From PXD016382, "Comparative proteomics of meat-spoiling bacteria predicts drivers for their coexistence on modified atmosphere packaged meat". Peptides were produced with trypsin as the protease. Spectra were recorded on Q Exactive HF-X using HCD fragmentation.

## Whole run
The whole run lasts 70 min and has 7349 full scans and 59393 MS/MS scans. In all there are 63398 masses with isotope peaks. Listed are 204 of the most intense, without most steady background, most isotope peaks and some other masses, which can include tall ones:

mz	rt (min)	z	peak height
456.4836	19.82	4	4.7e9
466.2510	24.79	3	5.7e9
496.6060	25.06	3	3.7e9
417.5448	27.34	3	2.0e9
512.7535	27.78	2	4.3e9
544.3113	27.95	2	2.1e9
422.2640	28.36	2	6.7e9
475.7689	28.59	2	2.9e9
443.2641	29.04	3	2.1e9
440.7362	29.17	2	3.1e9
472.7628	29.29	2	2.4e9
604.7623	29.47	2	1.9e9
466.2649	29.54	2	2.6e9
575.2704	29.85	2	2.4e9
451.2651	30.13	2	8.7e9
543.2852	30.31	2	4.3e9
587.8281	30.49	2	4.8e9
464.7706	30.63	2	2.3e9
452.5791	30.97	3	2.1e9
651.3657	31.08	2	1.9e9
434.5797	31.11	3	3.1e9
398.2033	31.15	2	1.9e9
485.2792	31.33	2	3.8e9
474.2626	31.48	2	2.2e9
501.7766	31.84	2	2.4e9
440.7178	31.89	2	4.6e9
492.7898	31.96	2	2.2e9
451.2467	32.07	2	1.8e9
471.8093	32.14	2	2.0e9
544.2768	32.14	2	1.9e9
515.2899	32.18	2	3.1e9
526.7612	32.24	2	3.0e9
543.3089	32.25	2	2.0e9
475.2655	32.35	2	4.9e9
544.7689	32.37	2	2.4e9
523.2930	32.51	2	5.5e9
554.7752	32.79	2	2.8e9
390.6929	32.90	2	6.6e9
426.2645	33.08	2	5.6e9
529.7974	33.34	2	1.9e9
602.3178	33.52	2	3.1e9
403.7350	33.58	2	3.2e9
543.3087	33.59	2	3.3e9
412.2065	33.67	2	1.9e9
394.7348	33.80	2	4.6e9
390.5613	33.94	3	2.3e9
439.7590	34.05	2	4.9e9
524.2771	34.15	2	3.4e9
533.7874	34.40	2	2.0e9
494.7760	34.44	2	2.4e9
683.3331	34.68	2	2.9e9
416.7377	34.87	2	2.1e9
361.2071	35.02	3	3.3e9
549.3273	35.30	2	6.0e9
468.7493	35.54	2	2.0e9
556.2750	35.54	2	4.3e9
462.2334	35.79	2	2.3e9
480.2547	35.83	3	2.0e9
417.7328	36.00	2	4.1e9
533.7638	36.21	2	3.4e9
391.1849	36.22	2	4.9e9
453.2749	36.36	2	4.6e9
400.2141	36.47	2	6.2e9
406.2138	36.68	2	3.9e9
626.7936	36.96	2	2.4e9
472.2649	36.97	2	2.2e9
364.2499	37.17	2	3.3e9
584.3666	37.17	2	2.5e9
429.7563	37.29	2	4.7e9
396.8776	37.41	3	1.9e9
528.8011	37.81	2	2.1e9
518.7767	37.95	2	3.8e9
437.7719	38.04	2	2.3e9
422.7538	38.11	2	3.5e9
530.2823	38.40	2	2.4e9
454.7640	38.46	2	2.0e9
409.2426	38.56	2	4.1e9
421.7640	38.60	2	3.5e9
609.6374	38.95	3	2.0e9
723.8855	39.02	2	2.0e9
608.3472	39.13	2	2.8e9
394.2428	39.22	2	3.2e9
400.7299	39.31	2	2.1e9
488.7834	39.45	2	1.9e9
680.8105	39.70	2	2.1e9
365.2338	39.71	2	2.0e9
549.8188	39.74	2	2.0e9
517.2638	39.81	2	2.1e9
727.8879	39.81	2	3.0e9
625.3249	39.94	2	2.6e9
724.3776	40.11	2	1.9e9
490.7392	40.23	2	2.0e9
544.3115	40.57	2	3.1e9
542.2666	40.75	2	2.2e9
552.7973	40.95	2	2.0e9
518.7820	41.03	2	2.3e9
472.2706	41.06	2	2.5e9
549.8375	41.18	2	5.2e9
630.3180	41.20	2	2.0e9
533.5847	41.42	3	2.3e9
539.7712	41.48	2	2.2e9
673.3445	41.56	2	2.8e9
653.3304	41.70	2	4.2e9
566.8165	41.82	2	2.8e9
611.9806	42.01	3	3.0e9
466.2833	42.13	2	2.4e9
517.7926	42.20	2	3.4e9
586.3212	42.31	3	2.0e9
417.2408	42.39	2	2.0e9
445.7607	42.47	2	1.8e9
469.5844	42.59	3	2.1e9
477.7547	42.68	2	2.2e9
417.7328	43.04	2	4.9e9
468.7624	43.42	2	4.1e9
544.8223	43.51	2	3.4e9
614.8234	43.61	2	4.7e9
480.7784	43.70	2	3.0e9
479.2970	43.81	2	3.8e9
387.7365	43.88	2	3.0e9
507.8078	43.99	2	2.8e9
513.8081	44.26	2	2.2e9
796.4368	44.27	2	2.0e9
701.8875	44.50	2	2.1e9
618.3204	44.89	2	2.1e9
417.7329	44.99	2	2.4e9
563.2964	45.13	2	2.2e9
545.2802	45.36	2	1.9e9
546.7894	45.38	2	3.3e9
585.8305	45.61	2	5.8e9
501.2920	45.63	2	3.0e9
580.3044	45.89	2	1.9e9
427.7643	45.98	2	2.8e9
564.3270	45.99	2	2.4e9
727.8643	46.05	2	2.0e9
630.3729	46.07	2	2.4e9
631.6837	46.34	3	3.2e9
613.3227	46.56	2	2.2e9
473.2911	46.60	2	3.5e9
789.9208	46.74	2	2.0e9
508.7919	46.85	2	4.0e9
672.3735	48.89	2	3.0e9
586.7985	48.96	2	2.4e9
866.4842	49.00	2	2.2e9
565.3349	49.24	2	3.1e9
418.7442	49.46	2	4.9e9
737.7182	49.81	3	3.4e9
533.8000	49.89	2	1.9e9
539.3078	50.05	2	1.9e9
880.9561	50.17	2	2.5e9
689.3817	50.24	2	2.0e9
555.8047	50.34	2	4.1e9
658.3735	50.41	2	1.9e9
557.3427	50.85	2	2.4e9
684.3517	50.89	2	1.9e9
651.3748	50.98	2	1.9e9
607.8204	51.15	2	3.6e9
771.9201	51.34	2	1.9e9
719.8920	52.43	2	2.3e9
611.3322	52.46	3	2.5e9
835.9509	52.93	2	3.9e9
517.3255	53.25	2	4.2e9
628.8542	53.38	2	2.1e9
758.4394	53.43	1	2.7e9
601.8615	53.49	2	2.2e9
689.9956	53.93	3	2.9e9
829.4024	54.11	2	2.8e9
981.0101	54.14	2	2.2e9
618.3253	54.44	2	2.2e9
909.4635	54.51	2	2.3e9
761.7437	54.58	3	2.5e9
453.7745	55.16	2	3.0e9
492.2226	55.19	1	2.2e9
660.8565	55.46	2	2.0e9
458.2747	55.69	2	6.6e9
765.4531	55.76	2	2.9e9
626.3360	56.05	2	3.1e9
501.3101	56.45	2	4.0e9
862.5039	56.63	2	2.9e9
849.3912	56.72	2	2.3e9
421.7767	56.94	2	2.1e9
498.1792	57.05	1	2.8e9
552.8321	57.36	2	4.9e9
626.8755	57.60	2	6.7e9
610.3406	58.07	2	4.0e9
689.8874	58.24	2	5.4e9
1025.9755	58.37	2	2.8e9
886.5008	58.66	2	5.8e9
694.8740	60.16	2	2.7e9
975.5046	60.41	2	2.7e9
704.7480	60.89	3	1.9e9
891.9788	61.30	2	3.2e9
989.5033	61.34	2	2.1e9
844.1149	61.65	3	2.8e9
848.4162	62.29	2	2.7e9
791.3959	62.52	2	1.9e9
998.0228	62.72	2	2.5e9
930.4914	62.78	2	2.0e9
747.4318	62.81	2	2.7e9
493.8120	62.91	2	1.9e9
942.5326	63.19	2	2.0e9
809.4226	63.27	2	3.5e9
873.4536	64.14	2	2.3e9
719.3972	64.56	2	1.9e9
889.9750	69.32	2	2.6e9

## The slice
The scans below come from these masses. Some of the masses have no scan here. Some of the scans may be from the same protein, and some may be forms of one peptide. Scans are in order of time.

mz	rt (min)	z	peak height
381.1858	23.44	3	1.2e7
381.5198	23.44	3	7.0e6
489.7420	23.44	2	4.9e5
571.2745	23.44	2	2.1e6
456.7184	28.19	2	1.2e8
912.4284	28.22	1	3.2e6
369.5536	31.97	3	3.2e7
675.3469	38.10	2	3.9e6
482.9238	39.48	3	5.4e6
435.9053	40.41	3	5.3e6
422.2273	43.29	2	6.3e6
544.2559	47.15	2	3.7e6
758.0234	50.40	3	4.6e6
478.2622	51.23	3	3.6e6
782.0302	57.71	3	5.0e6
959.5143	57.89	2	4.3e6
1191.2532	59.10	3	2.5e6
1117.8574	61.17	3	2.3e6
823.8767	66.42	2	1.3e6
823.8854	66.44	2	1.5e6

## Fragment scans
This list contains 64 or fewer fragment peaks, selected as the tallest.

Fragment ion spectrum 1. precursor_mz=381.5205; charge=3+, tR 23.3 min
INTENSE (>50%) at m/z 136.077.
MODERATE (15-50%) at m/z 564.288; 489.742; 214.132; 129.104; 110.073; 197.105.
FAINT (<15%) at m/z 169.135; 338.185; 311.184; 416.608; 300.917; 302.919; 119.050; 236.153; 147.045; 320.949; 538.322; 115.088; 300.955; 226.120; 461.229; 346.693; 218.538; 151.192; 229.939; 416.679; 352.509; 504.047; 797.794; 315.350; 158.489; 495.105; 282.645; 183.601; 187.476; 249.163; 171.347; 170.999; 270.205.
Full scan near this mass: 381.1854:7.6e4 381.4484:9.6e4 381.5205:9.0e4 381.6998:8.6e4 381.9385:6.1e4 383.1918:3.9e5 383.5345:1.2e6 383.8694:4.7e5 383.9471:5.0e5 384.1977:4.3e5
Possible sequences: {"YGNDKPEYR as its M+1 isotope": "very high, 99%"}
From: Alpha-glucosidase (KIJ12_07905, A0A9Q3XVY8)
Peak labels: Imm-Y at 136.077 | y4++ at 282.645 | y2 at 338.185 | y5++ at 346.693 | y7++ at 461.229 | y8++ at 489.742 | y4 at 564.288

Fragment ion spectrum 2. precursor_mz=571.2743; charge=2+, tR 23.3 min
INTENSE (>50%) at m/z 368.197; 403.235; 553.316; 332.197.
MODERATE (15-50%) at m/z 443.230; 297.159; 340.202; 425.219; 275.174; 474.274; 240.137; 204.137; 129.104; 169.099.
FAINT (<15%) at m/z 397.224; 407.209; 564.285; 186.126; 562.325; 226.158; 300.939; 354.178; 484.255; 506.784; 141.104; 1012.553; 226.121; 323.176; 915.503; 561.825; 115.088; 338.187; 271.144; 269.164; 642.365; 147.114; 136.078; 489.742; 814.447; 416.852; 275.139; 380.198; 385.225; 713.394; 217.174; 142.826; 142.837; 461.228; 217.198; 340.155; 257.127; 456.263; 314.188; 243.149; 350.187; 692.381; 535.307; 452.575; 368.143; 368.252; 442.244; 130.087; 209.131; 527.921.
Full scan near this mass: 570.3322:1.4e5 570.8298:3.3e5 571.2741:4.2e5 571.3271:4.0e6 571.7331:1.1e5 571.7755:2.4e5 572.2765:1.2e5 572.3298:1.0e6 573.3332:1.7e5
Possible sequences: {"YGNDKPEYR": "high, 90%"}
From: Alpha-glucosidase (KIJ12_07905, A0A9Q3XVY8)
Peak labels: Imm-Y at 136.078 | y2 at 338.187 | y7++ at 461.228 | y8++ at 489.742 | y4 at 564.285 | y5 at 692.381

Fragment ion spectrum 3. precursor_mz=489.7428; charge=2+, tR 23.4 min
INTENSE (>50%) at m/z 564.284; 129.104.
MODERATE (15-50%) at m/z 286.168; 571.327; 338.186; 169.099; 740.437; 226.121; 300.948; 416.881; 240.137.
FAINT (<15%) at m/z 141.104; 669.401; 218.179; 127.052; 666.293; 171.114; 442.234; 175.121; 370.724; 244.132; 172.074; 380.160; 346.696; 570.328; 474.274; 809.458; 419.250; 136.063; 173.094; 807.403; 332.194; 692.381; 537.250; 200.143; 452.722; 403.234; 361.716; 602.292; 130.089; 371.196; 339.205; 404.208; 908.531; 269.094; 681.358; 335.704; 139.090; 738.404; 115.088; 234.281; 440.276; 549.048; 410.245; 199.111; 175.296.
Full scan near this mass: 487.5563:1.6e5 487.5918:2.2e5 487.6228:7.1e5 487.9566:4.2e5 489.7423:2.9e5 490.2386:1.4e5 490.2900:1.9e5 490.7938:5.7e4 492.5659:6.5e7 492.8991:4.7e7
Compared with scan 2, the neutral mass is about 163.06 Da lighter. The two peak together, so the shorter may have broken off the longer in the ion source. The peaks in common include scan 2's y2, y4 and y5.
Possible sequences: {"GNDKPEYR": "very high, 98%"}
From: Alpha-glucosidase (KIJ12_07905, A0A9Q3XVY8)
Peak labels: b2 at 172.074 | y1 at 175.121 | b3-H2O at 269.094 | y2 at 338.186 | y5++ at 346.696 | y6++ at 404.208 | y7-NH3++ at 452.722 | y4 at 564.284 | y5 at 692.381 | y6 at 807.403

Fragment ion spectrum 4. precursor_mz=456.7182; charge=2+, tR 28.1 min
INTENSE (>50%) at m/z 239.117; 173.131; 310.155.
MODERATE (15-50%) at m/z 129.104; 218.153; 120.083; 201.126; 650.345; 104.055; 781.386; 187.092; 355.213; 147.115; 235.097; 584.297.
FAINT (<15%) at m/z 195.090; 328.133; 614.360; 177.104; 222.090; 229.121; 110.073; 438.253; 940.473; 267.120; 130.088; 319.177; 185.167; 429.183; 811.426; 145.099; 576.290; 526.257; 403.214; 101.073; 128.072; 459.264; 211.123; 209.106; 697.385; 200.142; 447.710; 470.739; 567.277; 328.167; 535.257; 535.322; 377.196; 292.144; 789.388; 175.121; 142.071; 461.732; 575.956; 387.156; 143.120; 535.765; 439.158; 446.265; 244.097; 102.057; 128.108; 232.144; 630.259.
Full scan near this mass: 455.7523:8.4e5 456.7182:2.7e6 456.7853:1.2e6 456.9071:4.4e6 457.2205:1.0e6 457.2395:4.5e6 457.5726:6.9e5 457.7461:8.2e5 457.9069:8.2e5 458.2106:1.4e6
Possible sequences: {"MMDSTTVK": "high, 90%"}
From: Large ribosomal subunit protein bL35 (rpmI, A0A9Q3SWP4)
Peak labels: Imm-M at 104.055 | y1-NH3 at 130.088 | y1 at 147.115 | a2 at 235.097 | parent-H2O++ at 447.710 | y6 at 650.345 | y7 at 781.386

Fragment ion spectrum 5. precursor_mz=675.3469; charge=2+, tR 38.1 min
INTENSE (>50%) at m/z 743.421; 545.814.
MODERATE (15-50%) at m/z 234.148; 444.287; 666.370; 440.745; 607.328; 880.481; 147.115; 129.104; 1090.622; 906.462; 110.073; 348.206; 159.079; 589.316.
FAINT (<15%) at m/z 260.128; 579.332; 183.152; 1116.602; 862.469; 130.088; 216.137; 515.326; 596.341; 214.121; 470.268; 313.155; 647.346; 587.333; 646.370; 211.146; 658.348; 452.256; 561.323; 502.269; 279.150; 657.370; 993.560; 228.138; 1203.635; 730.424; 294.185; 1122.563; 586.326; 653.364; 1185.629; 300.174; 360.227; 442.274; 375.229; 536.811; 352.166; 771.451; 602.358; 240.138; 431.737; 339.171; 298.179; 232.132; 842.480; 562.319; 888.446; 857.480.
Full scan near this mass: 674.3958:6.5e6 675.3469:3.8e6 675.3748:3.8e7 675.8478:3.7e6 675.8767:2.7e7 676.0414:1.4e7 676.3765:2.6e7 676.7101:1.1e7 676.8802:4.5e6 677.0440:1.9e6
Possible sequences: {"LNDNYQEINVK": "high, 90%"}
From: Alpha-glucosidase (KIJ12_07905, A0A9Q3XVY8)
Peak labels: y1-H2O at 129.104 | y1-NH3 at 130.088 | y1 at 147.115 | b2 at 228.138 | y3 at 360.227 | y5 at 602.358 | y6 at 730.424 | y9 at 1122.563
Probably co-isolated: TGTPIHPMAPLSK/2 at m/z 675.37, with b2 at 159.079 | y2 at 234.148 | b3 at 260.128 | y4 at 444.287 | b5 at 470.268 | y5 at 515.326 | b6 at 607.328 | y6 at 646.370 | y7 at 743.421 | y8 at 880.481 | b9 at 906.462 | y10 at 1090.622 | b11 at 1116.602 | b12 at 1203.635

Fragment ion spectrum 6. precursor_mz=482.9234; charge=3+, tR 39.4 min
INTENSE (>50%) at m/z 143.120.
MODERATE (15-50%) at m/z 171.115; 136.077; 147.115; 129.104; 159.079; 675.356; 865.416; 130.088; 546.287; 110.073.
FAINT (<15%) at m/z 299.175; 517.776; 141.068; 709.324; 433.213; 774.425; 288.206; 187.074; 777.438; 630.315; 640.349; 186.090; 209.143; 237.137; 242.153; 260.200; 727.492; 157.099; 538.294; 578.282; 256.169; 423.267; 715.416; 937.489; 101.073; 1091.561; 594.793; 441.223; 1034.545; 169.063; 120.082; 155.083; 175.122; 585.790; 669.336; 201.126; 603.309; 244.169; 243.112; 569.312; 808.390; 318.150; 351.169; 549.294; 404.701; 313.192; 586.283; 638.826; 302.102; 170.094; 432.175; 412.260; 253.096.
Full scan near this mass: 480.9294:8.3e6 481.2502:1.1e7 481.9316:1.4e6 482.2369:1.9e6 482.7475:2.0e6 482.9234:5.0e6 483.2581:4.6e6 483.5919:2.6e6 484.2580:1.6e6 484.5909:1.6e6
Possible sequences: {"AVANGPYVHDYLK": "very high, 99%"}
From: Alpha-glucosidase (KIJ12_07905, A0A9Q3XVY8)
Peak labels: Imm-H at 110.073 | y1-H2O at 129.104 | y1-NH3 at 130.088 | Imm-Y at 136.077 | a2 at 143.120 | y1 at 147.115 | internal GP at 155.083 | b2 at 171.115 | internal AN at 186.090 | internal VH-CO at 209.143 | internal VH at 237.137 | b3 at 242.153 | internal ANG at 243.112 | internal HD at 253.096 | y2 at 260.200 | internal GPY at 318.150 | y3 at 423.267 | y8++ at 517.776 | y4 at 538.294 | y9++ at 546.287 | y10-NH3++ at 594.793 | y10++ at 603.309 | y11-NH3++ at 630.315 | y11++ at 638.826 | y5 at 675.356 | y6 at 774.425 | y7 at 937.489 | y8 at 1034.545 | y9 at 1091.561

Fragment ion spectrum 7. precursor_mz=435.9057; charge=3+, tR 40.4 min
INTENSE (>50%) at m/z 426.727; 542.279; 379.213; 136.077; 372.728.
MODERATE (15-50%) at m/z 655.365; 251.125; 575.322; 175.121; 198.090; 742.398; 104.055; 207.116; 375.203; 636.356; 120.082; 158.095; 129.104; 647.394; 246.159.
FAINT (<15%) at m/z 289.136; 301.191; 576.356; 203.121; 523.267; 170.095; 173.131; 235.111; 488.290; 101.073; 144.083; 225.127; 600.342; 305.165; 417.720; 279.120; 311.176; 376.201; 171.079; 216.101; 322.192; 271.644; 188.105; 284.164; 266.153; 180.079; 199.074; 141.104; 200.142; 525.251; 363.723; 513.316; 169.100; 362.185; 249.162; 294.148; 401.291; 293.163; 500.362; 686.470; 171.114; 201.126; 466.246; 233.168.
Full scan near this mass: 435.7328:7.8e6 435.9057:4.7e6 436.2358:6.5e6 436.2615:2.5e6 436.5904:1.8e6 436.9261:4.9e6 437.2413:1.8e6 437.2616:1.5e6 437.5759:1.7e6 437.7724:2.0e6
Possible sequences: {"KLGVDSMSLEAR": "very high, 99%"}
From: Ribosomal protein S18-alanine N-acetyltransferase (rimI, A0A9Q3XTI1)
Peak labels: Imm-M at 104.055 | b3-H2O++ at 141.104 | y1-NH3 at 158.095 | y1 at 175.121 | y3++ at 188.105 | y2 at 246.159 | y3 at 375.203 | y4 at 488.290 | y5 at 575.322 | b6 at 600.342
Probably co-isolated: QSIYGFR/2 at m/z 435.73, with b2 at 216.101 | y2 at 322.192 | y3 at 379.213 | y4 at 542.279 | y5 at 655.365 | y6 at 742.398

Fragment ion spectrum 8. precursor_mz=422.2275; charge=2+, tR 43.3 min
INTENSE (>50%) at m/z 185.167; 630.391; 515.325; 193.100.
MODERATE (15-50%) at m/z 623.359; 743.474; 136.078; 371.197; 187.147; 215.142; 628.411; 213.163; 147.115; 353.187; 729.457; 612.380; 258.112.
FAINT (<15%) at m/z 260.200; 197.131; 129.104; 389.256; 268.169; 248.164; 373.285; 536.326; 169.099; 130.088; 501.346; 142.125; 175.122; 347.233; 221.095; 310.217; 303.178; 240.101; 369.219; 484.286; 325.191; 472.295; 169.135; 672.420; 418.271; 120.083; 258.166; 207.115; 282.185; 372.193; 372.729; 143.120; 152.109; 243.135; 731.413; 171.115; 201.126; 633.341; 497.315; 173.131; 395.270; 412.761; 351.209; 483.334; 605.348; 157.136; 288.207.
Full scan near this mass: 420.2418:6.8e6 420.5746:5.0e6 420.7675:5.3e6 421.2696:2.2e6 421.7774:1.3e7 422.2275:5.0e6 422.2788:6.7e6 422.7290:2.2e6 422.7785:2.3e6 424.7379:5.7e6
Possible sequences: {"GYSFTLR": "very high, 99%"}
From: Ribosomal protein S18-alanine N-acetyltransferase (rimI, A0A9Q3XTI1)
Peak labels: Imm-F at 120.083 | Imm-Y at 136.078 | y1 at 175.122 | a2 at 193.100 | b2 at 221.095 | y2 at 288.207 | y5-H2O++ at 303.178 | y3 at 389.256 | y4 at 536.326 | y5-H2O at 605.348 | y5 at 623.359

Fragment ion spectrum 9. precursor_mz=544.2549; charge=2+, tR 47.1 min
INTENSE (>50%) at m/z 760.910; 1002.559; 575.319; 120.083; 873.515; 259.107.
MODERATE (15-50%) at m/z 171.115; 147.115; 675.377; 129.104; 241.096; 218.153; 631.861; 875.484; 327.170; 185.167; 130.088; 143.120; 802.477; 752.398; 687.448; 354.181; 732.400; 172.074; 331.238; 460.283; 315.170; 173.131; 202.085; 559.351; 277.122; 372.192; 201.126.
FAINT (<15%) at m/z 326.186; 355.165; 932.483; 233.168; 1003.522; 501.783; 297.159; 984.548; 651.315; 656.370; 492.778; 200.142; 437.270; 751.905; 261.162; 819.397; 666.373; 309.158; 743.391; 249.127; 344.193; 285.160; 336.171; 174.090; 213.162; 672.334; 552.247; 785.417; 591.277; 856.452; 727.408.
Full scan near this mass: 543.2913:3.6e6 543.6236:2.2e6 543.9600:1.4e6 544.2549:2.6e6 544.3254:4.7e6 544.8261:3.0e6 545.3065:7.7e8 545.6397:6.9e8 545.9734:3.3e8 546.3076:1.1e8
Possible sequences: {"FGTMVDFDR": "high, 90%"}
From: Alpha-glucosidase (KIJ12_07905, A0A9Q3XVY8)
Peak labels: Imm-F at 120.083 | y4 at 552.247 | y5 at 651.315

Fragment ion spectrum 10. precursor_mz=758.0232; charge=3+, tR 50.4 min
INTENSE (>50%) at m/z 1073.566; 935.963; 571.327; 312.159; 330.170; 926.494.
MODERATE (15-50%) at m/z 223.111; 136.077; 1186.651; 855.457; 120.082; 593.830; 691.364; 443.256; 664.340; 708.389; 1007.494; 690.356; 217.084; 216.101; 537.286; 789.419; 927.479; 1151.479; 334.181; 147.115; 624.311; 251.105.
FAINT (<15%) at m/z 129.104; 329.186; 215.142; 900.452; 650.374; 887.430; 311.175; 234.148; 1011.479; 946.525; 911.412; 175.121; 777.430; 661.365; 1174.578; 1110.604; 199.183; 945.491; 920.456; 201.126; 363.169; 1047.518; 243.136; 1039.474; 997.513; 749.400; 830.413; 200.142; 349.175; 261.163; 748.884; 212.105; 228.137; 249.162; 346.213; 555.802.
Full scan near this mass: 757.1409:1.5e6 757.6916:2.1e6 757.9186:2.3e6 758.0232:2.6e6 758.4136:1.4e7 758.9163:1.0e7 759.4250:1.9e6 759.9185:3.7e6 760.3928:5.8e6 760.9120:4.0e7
Possible sequences: {"SYYIGDHEDAISMVNNLDSK as its M+1 isotope": "high, 90%"}
From: Ribosomal protein S18-alanine N-acetyltransferase (rimI, A0A9Q3XTI1)
Peak labels: y1-H2O at 129.104 | Imm-Y at 136.077 | y1 at 147.115 | a2 at 223.111 | y2 at 234.148 | b2 at 251.105 | y3 at 349.175 | y6 at 690.356 | y6 M+1 at 691.364 | y7 at 789.419 | y8 at 920.456 | y9 at 1007.494 | b10 at 1151.479

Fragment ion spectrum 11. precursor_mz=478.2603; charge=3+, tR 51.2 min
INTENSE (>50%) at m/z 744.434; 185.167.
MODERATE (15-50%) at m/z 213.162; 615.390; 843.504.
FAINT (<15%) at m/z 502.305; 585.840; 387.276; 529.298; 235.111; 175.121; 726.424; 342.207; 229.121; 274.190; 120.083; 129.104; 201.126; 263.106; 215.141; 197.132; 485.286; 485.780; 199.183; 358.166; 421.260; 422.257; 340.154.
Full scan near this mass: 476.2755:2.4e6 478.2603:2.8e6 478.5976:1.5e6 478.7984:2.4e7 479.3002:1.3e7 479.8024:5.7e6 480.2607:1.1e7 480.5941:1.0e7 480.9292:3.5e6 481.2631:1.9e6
Possible sequences: {"DFLSELSRPNVR": "high, 90%"}
From: Ribosomal protein S18-alanine N-acetyltransferase (rimI, A0A9Q3XTI1)
Peak labels: Imm-F at 120.083 | y1 at 175.121 | a2 at 235.111 | b2 at 263.106 | y2 at 274.190 | y7++ at 421.260 | y4 at 485.286 | y8++ at 485.780 | y9++ at 529.298 | y10++ at 585.840

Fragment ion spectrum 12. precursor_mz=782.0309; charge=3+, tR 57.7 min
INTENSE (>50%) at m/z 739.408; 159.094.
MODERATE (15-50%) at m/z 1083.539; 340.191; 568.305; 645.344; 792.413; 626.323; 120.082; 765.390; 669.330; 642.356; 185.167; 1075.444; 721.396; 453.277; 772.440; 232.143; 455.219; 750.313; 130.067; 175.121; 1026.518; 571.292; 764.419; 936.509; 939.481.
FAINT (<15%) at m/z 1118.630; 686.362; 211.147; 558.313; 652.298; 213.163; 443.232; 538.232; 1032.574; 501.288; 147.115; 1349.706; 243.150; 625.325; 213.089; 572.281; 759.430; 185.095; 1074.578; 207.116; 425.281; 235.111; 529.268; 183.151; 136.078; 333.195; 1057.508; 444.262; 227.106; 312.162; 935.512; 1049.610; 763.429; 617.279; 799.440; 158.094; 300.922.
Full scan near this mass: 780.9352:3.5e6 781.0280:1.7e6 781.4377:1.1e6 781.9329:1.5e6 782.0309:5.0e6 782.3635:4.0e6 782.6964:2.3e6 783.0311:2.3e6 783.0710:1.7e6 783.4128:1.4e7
Possible sequences: {"DPVDGHEPNNWGSFFSGPAWK": "very high, 99%"}
From: Alpha-glucosidase (KIJ12_07905, A0A9Q3XVY8)
Peak labels: Imm-F at 120.082 | y1 at 147.115 | Imm-W at 159.094 | a2 at 185.095 | b2 at 213.089 | b3 at 312.162 | y2 at 333.195 | y4 at 501.288 | b10++ at 538.232 | y5 at 558.313 | y6 at 645.344 | b7 at 750.313 | y7 at 792.413 | y8 at 939.481 | y9 at 1026.518 | b10 at 1075.444 | y10 at 1083.539

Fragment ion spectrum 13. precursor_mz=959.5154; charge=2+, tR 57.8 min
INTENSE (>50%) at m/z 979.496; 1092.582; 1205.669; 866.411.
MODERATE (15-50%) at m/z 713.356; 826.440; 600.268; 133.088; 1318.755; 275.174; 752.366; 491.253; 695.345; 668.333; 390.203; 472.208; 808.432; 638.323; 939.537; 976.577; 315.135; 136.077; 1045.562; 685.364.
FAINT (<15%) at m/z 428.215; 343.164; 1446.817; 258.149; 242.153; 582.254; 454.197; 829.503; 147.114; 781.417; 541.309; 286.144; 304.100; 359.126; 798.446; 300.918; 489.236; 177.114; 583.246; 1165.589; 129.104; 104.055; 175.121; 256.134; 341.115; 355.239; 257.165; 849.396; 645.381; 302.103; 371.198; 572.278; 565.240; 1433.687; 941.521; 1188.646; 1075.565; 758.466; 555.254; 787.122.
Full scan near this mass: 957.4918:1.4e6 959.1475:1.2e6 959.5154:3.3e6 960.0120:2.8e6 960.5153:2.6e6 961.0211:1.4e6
Possible sequences: {"LGDGEQLLIINNFTDQK": "very high, 99%"}
From: Alpha-glucosidase (KIJ12_07905, A0A9Q3XVY8)
Peak labels: y1-H2O at 129.104 | y1 at 147.114 | internal QL at 242.153 | y2-H2O at 257.165 | a3 at 258.149 | y2 at 275.174 | b3 at 286.144 | internal DGE at 302.103 | internal GEQ at 315.135 | b4 at 343.164 | internal QLL at 355.239 | internal GDGE at 359.126 | internal EQL at 371.198 | y3 at 390.203 | b5-H2O at 454.197 | b5 at 472.208 | y4 at 491.253 | a6 at 572.278 | b6-H2O at 582.254 | b6-NH3 at 583.246 | b6 at 600.268 | y5 at 638.323 | a7 at 685.364 | b7-H2O at 695.345 | b7 at 713.356 | y6 at 752.366 | a8 at 798.446 | b8-H2O at 808.432 | b8 at 826.440 | y7 at 866.411 | y8 at 979.496 | y9-NH3 at 1075.565 | y9 at 1092.582 | y10-NH3 at 1188.646 | y10 at 1205.669 | y11 at 1318.755 | y12 at 1446.817

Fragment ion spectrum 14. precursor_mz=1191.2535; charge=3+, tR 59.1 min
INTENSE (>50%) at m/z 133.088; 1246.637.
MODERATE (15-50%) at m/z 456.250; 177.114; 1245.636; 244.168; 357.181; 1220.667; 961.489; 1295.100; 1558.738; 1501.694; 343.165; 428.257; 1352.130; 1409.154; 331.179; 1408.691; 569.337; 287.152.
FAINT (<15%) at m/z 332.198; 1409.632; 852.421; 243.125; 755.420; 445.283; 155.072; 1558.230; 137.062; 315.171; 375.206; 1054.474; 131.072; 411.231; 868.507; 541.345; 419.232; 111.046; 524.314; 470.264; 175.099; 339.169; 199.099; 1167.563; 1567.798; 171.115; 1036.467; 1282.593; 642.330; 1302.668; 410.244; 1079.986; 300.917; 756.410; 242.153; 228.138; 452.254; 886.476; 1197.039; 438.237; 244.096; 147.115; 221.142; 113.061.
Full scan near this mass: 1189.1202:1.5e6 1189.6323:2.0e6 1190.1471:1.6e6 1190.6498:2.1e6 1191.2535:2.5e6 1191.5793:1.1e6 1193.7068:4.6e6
Possible sequences: {"LGADVIWLNPVYASPDKDNGYDISDYEDINAK as its M+1 isotope": "high, 95%"}
From: Alpha-glucosidase (KIJ12_07905, A0A9Q3XVY8)
Peak labels: y1 at 147.115 | b2 at 171.115 | b3 at 242.153 | internal GAD at 244.096 | y3-NH3 at 315.171 | y3 at 332.198 | b4-H2O at 339.169 | internal DIN at 343.165 | b4 at 357.181 | y4-NH3 at 428.257 | b5-H2O at 438.237 | y4 at 445.283 | b5 at 456.250 | a6 at 541.345 | b6 at 569.337 | b7 at 755.420 | y7 at 852.421 | b8 at 868.507 | y18++ at 1036.467 | y9 at 1054.474 | y19++ at 1079.986 | y10 at 1167.563 | y21++ at 1197.039 | y11 at 1282.593 | y23++ at 1295.100 | y24++ at 1352.130 | y26++ at 1501.694

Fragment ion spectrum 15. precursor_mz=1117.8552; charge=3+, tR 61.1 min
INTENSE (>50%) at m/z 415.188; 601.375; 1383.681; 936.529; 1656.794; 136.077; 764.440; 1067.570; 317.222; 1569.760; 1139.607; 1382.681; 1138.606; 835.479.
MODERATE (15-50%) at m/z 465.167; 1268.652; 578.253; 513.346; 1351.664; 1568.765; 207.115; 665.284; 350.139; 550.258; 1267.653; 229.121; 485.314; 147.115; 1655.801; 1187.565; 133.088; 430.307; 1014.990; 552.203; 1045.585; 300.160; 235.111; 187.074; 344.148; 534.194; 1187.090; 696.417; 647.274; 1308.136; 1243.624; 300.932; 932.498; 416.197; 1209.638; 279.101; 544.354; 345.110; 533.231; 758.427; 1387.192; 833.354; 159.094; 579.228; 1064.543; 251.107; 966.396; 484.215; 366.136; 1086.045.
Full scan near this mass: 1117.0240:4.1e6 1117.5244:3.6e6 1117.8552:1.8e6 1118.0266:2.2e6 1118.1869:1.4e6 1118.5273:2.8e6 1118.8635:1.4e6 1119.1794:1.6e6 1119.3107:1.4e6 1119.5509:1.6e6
Possible sequences: {"YADNDASELNMVFQFEHMGLDNNPNPALGK": "high, 90%"}
From: Alpha-glucosidase (KIJ12_07905, A0A9Q3XVY8)
Peak labels: Imm-Y at 136.077 | y1 at 147.115 | a2 at 207.115 | b2 at 235.111 | y3 at 317.222 | b3 at 350.139 | y5 at 485.314 | y7 at 696.417 | y18++ at 1014.990 | y19++ at 1064.543 | y21++ at 1187.090 | y12 at 1209.638 | y22++ at 1243.624 | y23++ at 1308.136 | y24++ at 1351.664 | y25++ at 1387.192
Probably co-isolated: ADIDYSWDEAMTAYGNLGIK/2 at m/z 1117.02, with b2 at 187.074 | b3 at 300.160 | b4 at 415.188 | y4 at 430.307 | y5 at 544.354 | b5 at 578.253 | y6 at 601.375 | b6 at 665.284 | y7 at 764.440 | y8 at 835.479 | y9 at 936.529 | b8 at 966.396 | y10 at 1067.570 | y11 at 1138.606 | y12 at 1267.653 | y13 at 1382.681 | y14 at 1568.765 | y15 at 1655.801

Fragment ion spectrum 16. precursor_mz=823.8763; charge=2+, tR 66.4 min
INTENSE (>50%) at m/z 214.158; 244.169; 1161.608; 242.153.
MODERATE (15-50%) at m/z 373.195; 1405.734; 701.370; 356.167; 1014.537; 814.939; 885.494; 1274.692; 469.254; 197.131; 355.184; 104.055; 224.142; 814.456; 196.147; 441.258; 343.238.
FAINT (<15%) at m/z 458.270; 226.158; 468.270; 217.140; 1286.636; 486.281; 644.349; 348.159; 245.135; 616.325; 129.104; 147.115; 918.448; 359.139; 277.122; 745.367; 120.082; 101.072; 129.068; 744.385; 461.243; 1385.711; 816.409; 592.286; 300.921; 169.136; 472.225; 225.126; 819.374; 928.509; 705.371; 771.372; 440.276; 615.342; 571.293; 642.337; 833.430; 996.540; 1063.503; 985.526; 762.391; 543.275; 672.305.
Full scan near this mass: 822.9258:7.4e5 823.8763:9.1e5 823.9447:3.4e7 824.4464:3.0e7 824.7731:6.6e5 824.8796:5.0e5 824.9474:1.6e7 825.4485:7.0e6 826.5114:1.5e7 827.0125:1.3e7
Possible sequences: {"QSVFDMMNFWVDK": "low, 60%"}
From: Alpha-glucosidase (KIJ12_07905, A0A9Q3XVY8), if the peptide is right
Peak labels: a1 at 101.072 | Imm-M at 104.055 | Imm-F at 120.082 | y1-H2O at 129.104 | y1 at 147.115

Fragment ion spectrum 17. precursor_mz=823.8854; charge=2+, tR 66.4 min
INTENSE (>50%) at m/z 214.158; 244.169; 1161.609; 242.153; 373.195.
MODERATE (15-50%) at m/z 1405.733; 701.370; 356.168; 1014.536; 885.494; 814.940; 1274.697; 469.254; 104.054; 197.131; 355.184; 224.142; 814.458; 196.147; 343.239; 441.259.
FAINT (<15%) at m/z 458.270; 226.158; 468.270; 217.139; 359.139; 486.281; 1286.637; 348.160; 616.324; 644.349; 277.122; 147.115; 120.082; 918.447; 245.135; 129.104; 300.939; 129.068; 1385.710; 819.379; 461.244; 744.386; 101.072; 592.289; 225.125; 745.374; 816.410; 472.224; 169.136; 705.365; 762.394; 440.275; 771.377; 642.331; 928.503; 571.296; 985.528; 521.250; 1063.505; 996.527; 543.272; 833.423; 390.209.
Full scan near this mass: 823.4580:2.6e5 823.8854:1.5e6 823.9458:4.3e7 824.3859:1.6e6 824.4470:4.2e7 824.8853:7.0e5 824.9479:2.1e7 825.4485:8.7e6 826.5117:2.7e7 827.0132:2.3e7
Possible sequences: {"QSVFDMMNFWVDK": "low, 60%"}
From: Alpha-glucosidase (KIJ12_07905, A0A9Q3XVY8), if the peptide is right
Peak labels: a1 at 101.072 | Imm-M at 104.054 | Imm-F at 120.082 | y1-H2O at 129.104 | y1 at 147.115

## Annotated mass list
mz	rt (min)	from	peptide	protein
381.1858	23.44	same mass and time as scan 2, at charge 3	YGNDKPEYR	Alpha-glucosidase (A0A9Q3XVY8)
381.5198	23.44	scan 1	YGNDKPEYR as its M+1 isotope	Alpha-glucosidase (A0A9Q3XVY8)
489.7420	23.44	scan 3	GNDKPEYR	Alpha-glucosidase (A0A9Q3XVY8)
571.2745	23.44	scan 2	YGNDKPEYR	Alpha-glucosidase (A0A9Q3XVY8)
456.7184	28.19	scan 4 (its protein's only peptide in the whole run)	MMDSTTVK	rpmI (rests on one peptide)
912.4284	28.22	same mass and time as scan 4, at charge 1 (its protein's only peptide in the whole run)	MMDSTTVK	rpmI (rests on one peptide)
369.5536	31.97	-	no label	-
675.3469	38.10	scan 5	LNDNYQEINVK	Alpha-glucosidase (A0A9Q3XVY8)
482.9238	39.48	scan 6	AVANGPYVHDYLK	Alpha-glucosidase (A0A9Q3XVY8)
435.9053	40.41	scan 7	KLGVDSMSLEAR	rimI
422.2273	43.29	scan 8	GYSFTLR	rimI
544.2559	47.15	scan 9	FGTMVDFDR	Alpha-glucosidase (A0A9Q3XVY8)
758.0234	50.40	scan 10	SYYIGDHEDAISMVNNLDSK as its M+1 isotope	rimI
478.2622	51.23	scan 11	DFLSELSRPNVR	rimI
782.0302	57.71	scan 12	DPVDGHEPNNWGSFFSGPAWK	Alpha-glucosidase (A0A9Q3XVY8)
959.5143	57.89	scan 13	LGDGEQLLIINNFTDQK	Alpha-glucosidase (A0A9Q3XVY8)
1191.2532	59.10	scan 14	LGADVIWLNPVYASPDKDNGYDISDYEDINAK as its M+1 isotope	Alpha-glucosidase (A0A9Q3XVY8)
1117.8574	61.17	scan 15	YADNDASELNMVFQFEHMGLDNNPNPALGK	Alpha-glucosidase (A0A9Q3XVY8)
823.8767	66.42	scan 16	QSVFDMMNFWVDK (uncertain)	Alpha-glucosidase (A0A9Q3XVY8), if the peptide is right
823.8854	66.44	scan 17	QSVFDMMNFWVDK (uncertain)	Alpha-glucosidase (A0A9Q3XVY8), if the peptide is right

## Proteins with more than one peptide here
- Scans 1, 2, 3, 5, 6, 9, 12, 13, 14 and 15: 9 peptides of Alpha-glucosidase (KIJ12_07905, A0A9Q3XVY8). These scans cover residues 45-85, 132-152, 229-241, 270-299, 343-351, 449-459 and 506-522 of its 558 residues. Scans 16 and 17 may belong here too.
- Scans 7, 8, 10 and 11: 4 peptides of Ribosomal protein S18-alanine N-acetyltransferase (rimI, A0A9Q3XTI1). These scans cover residues 27-33, 61-72, 128-139 and 162-181 of its 185 residues.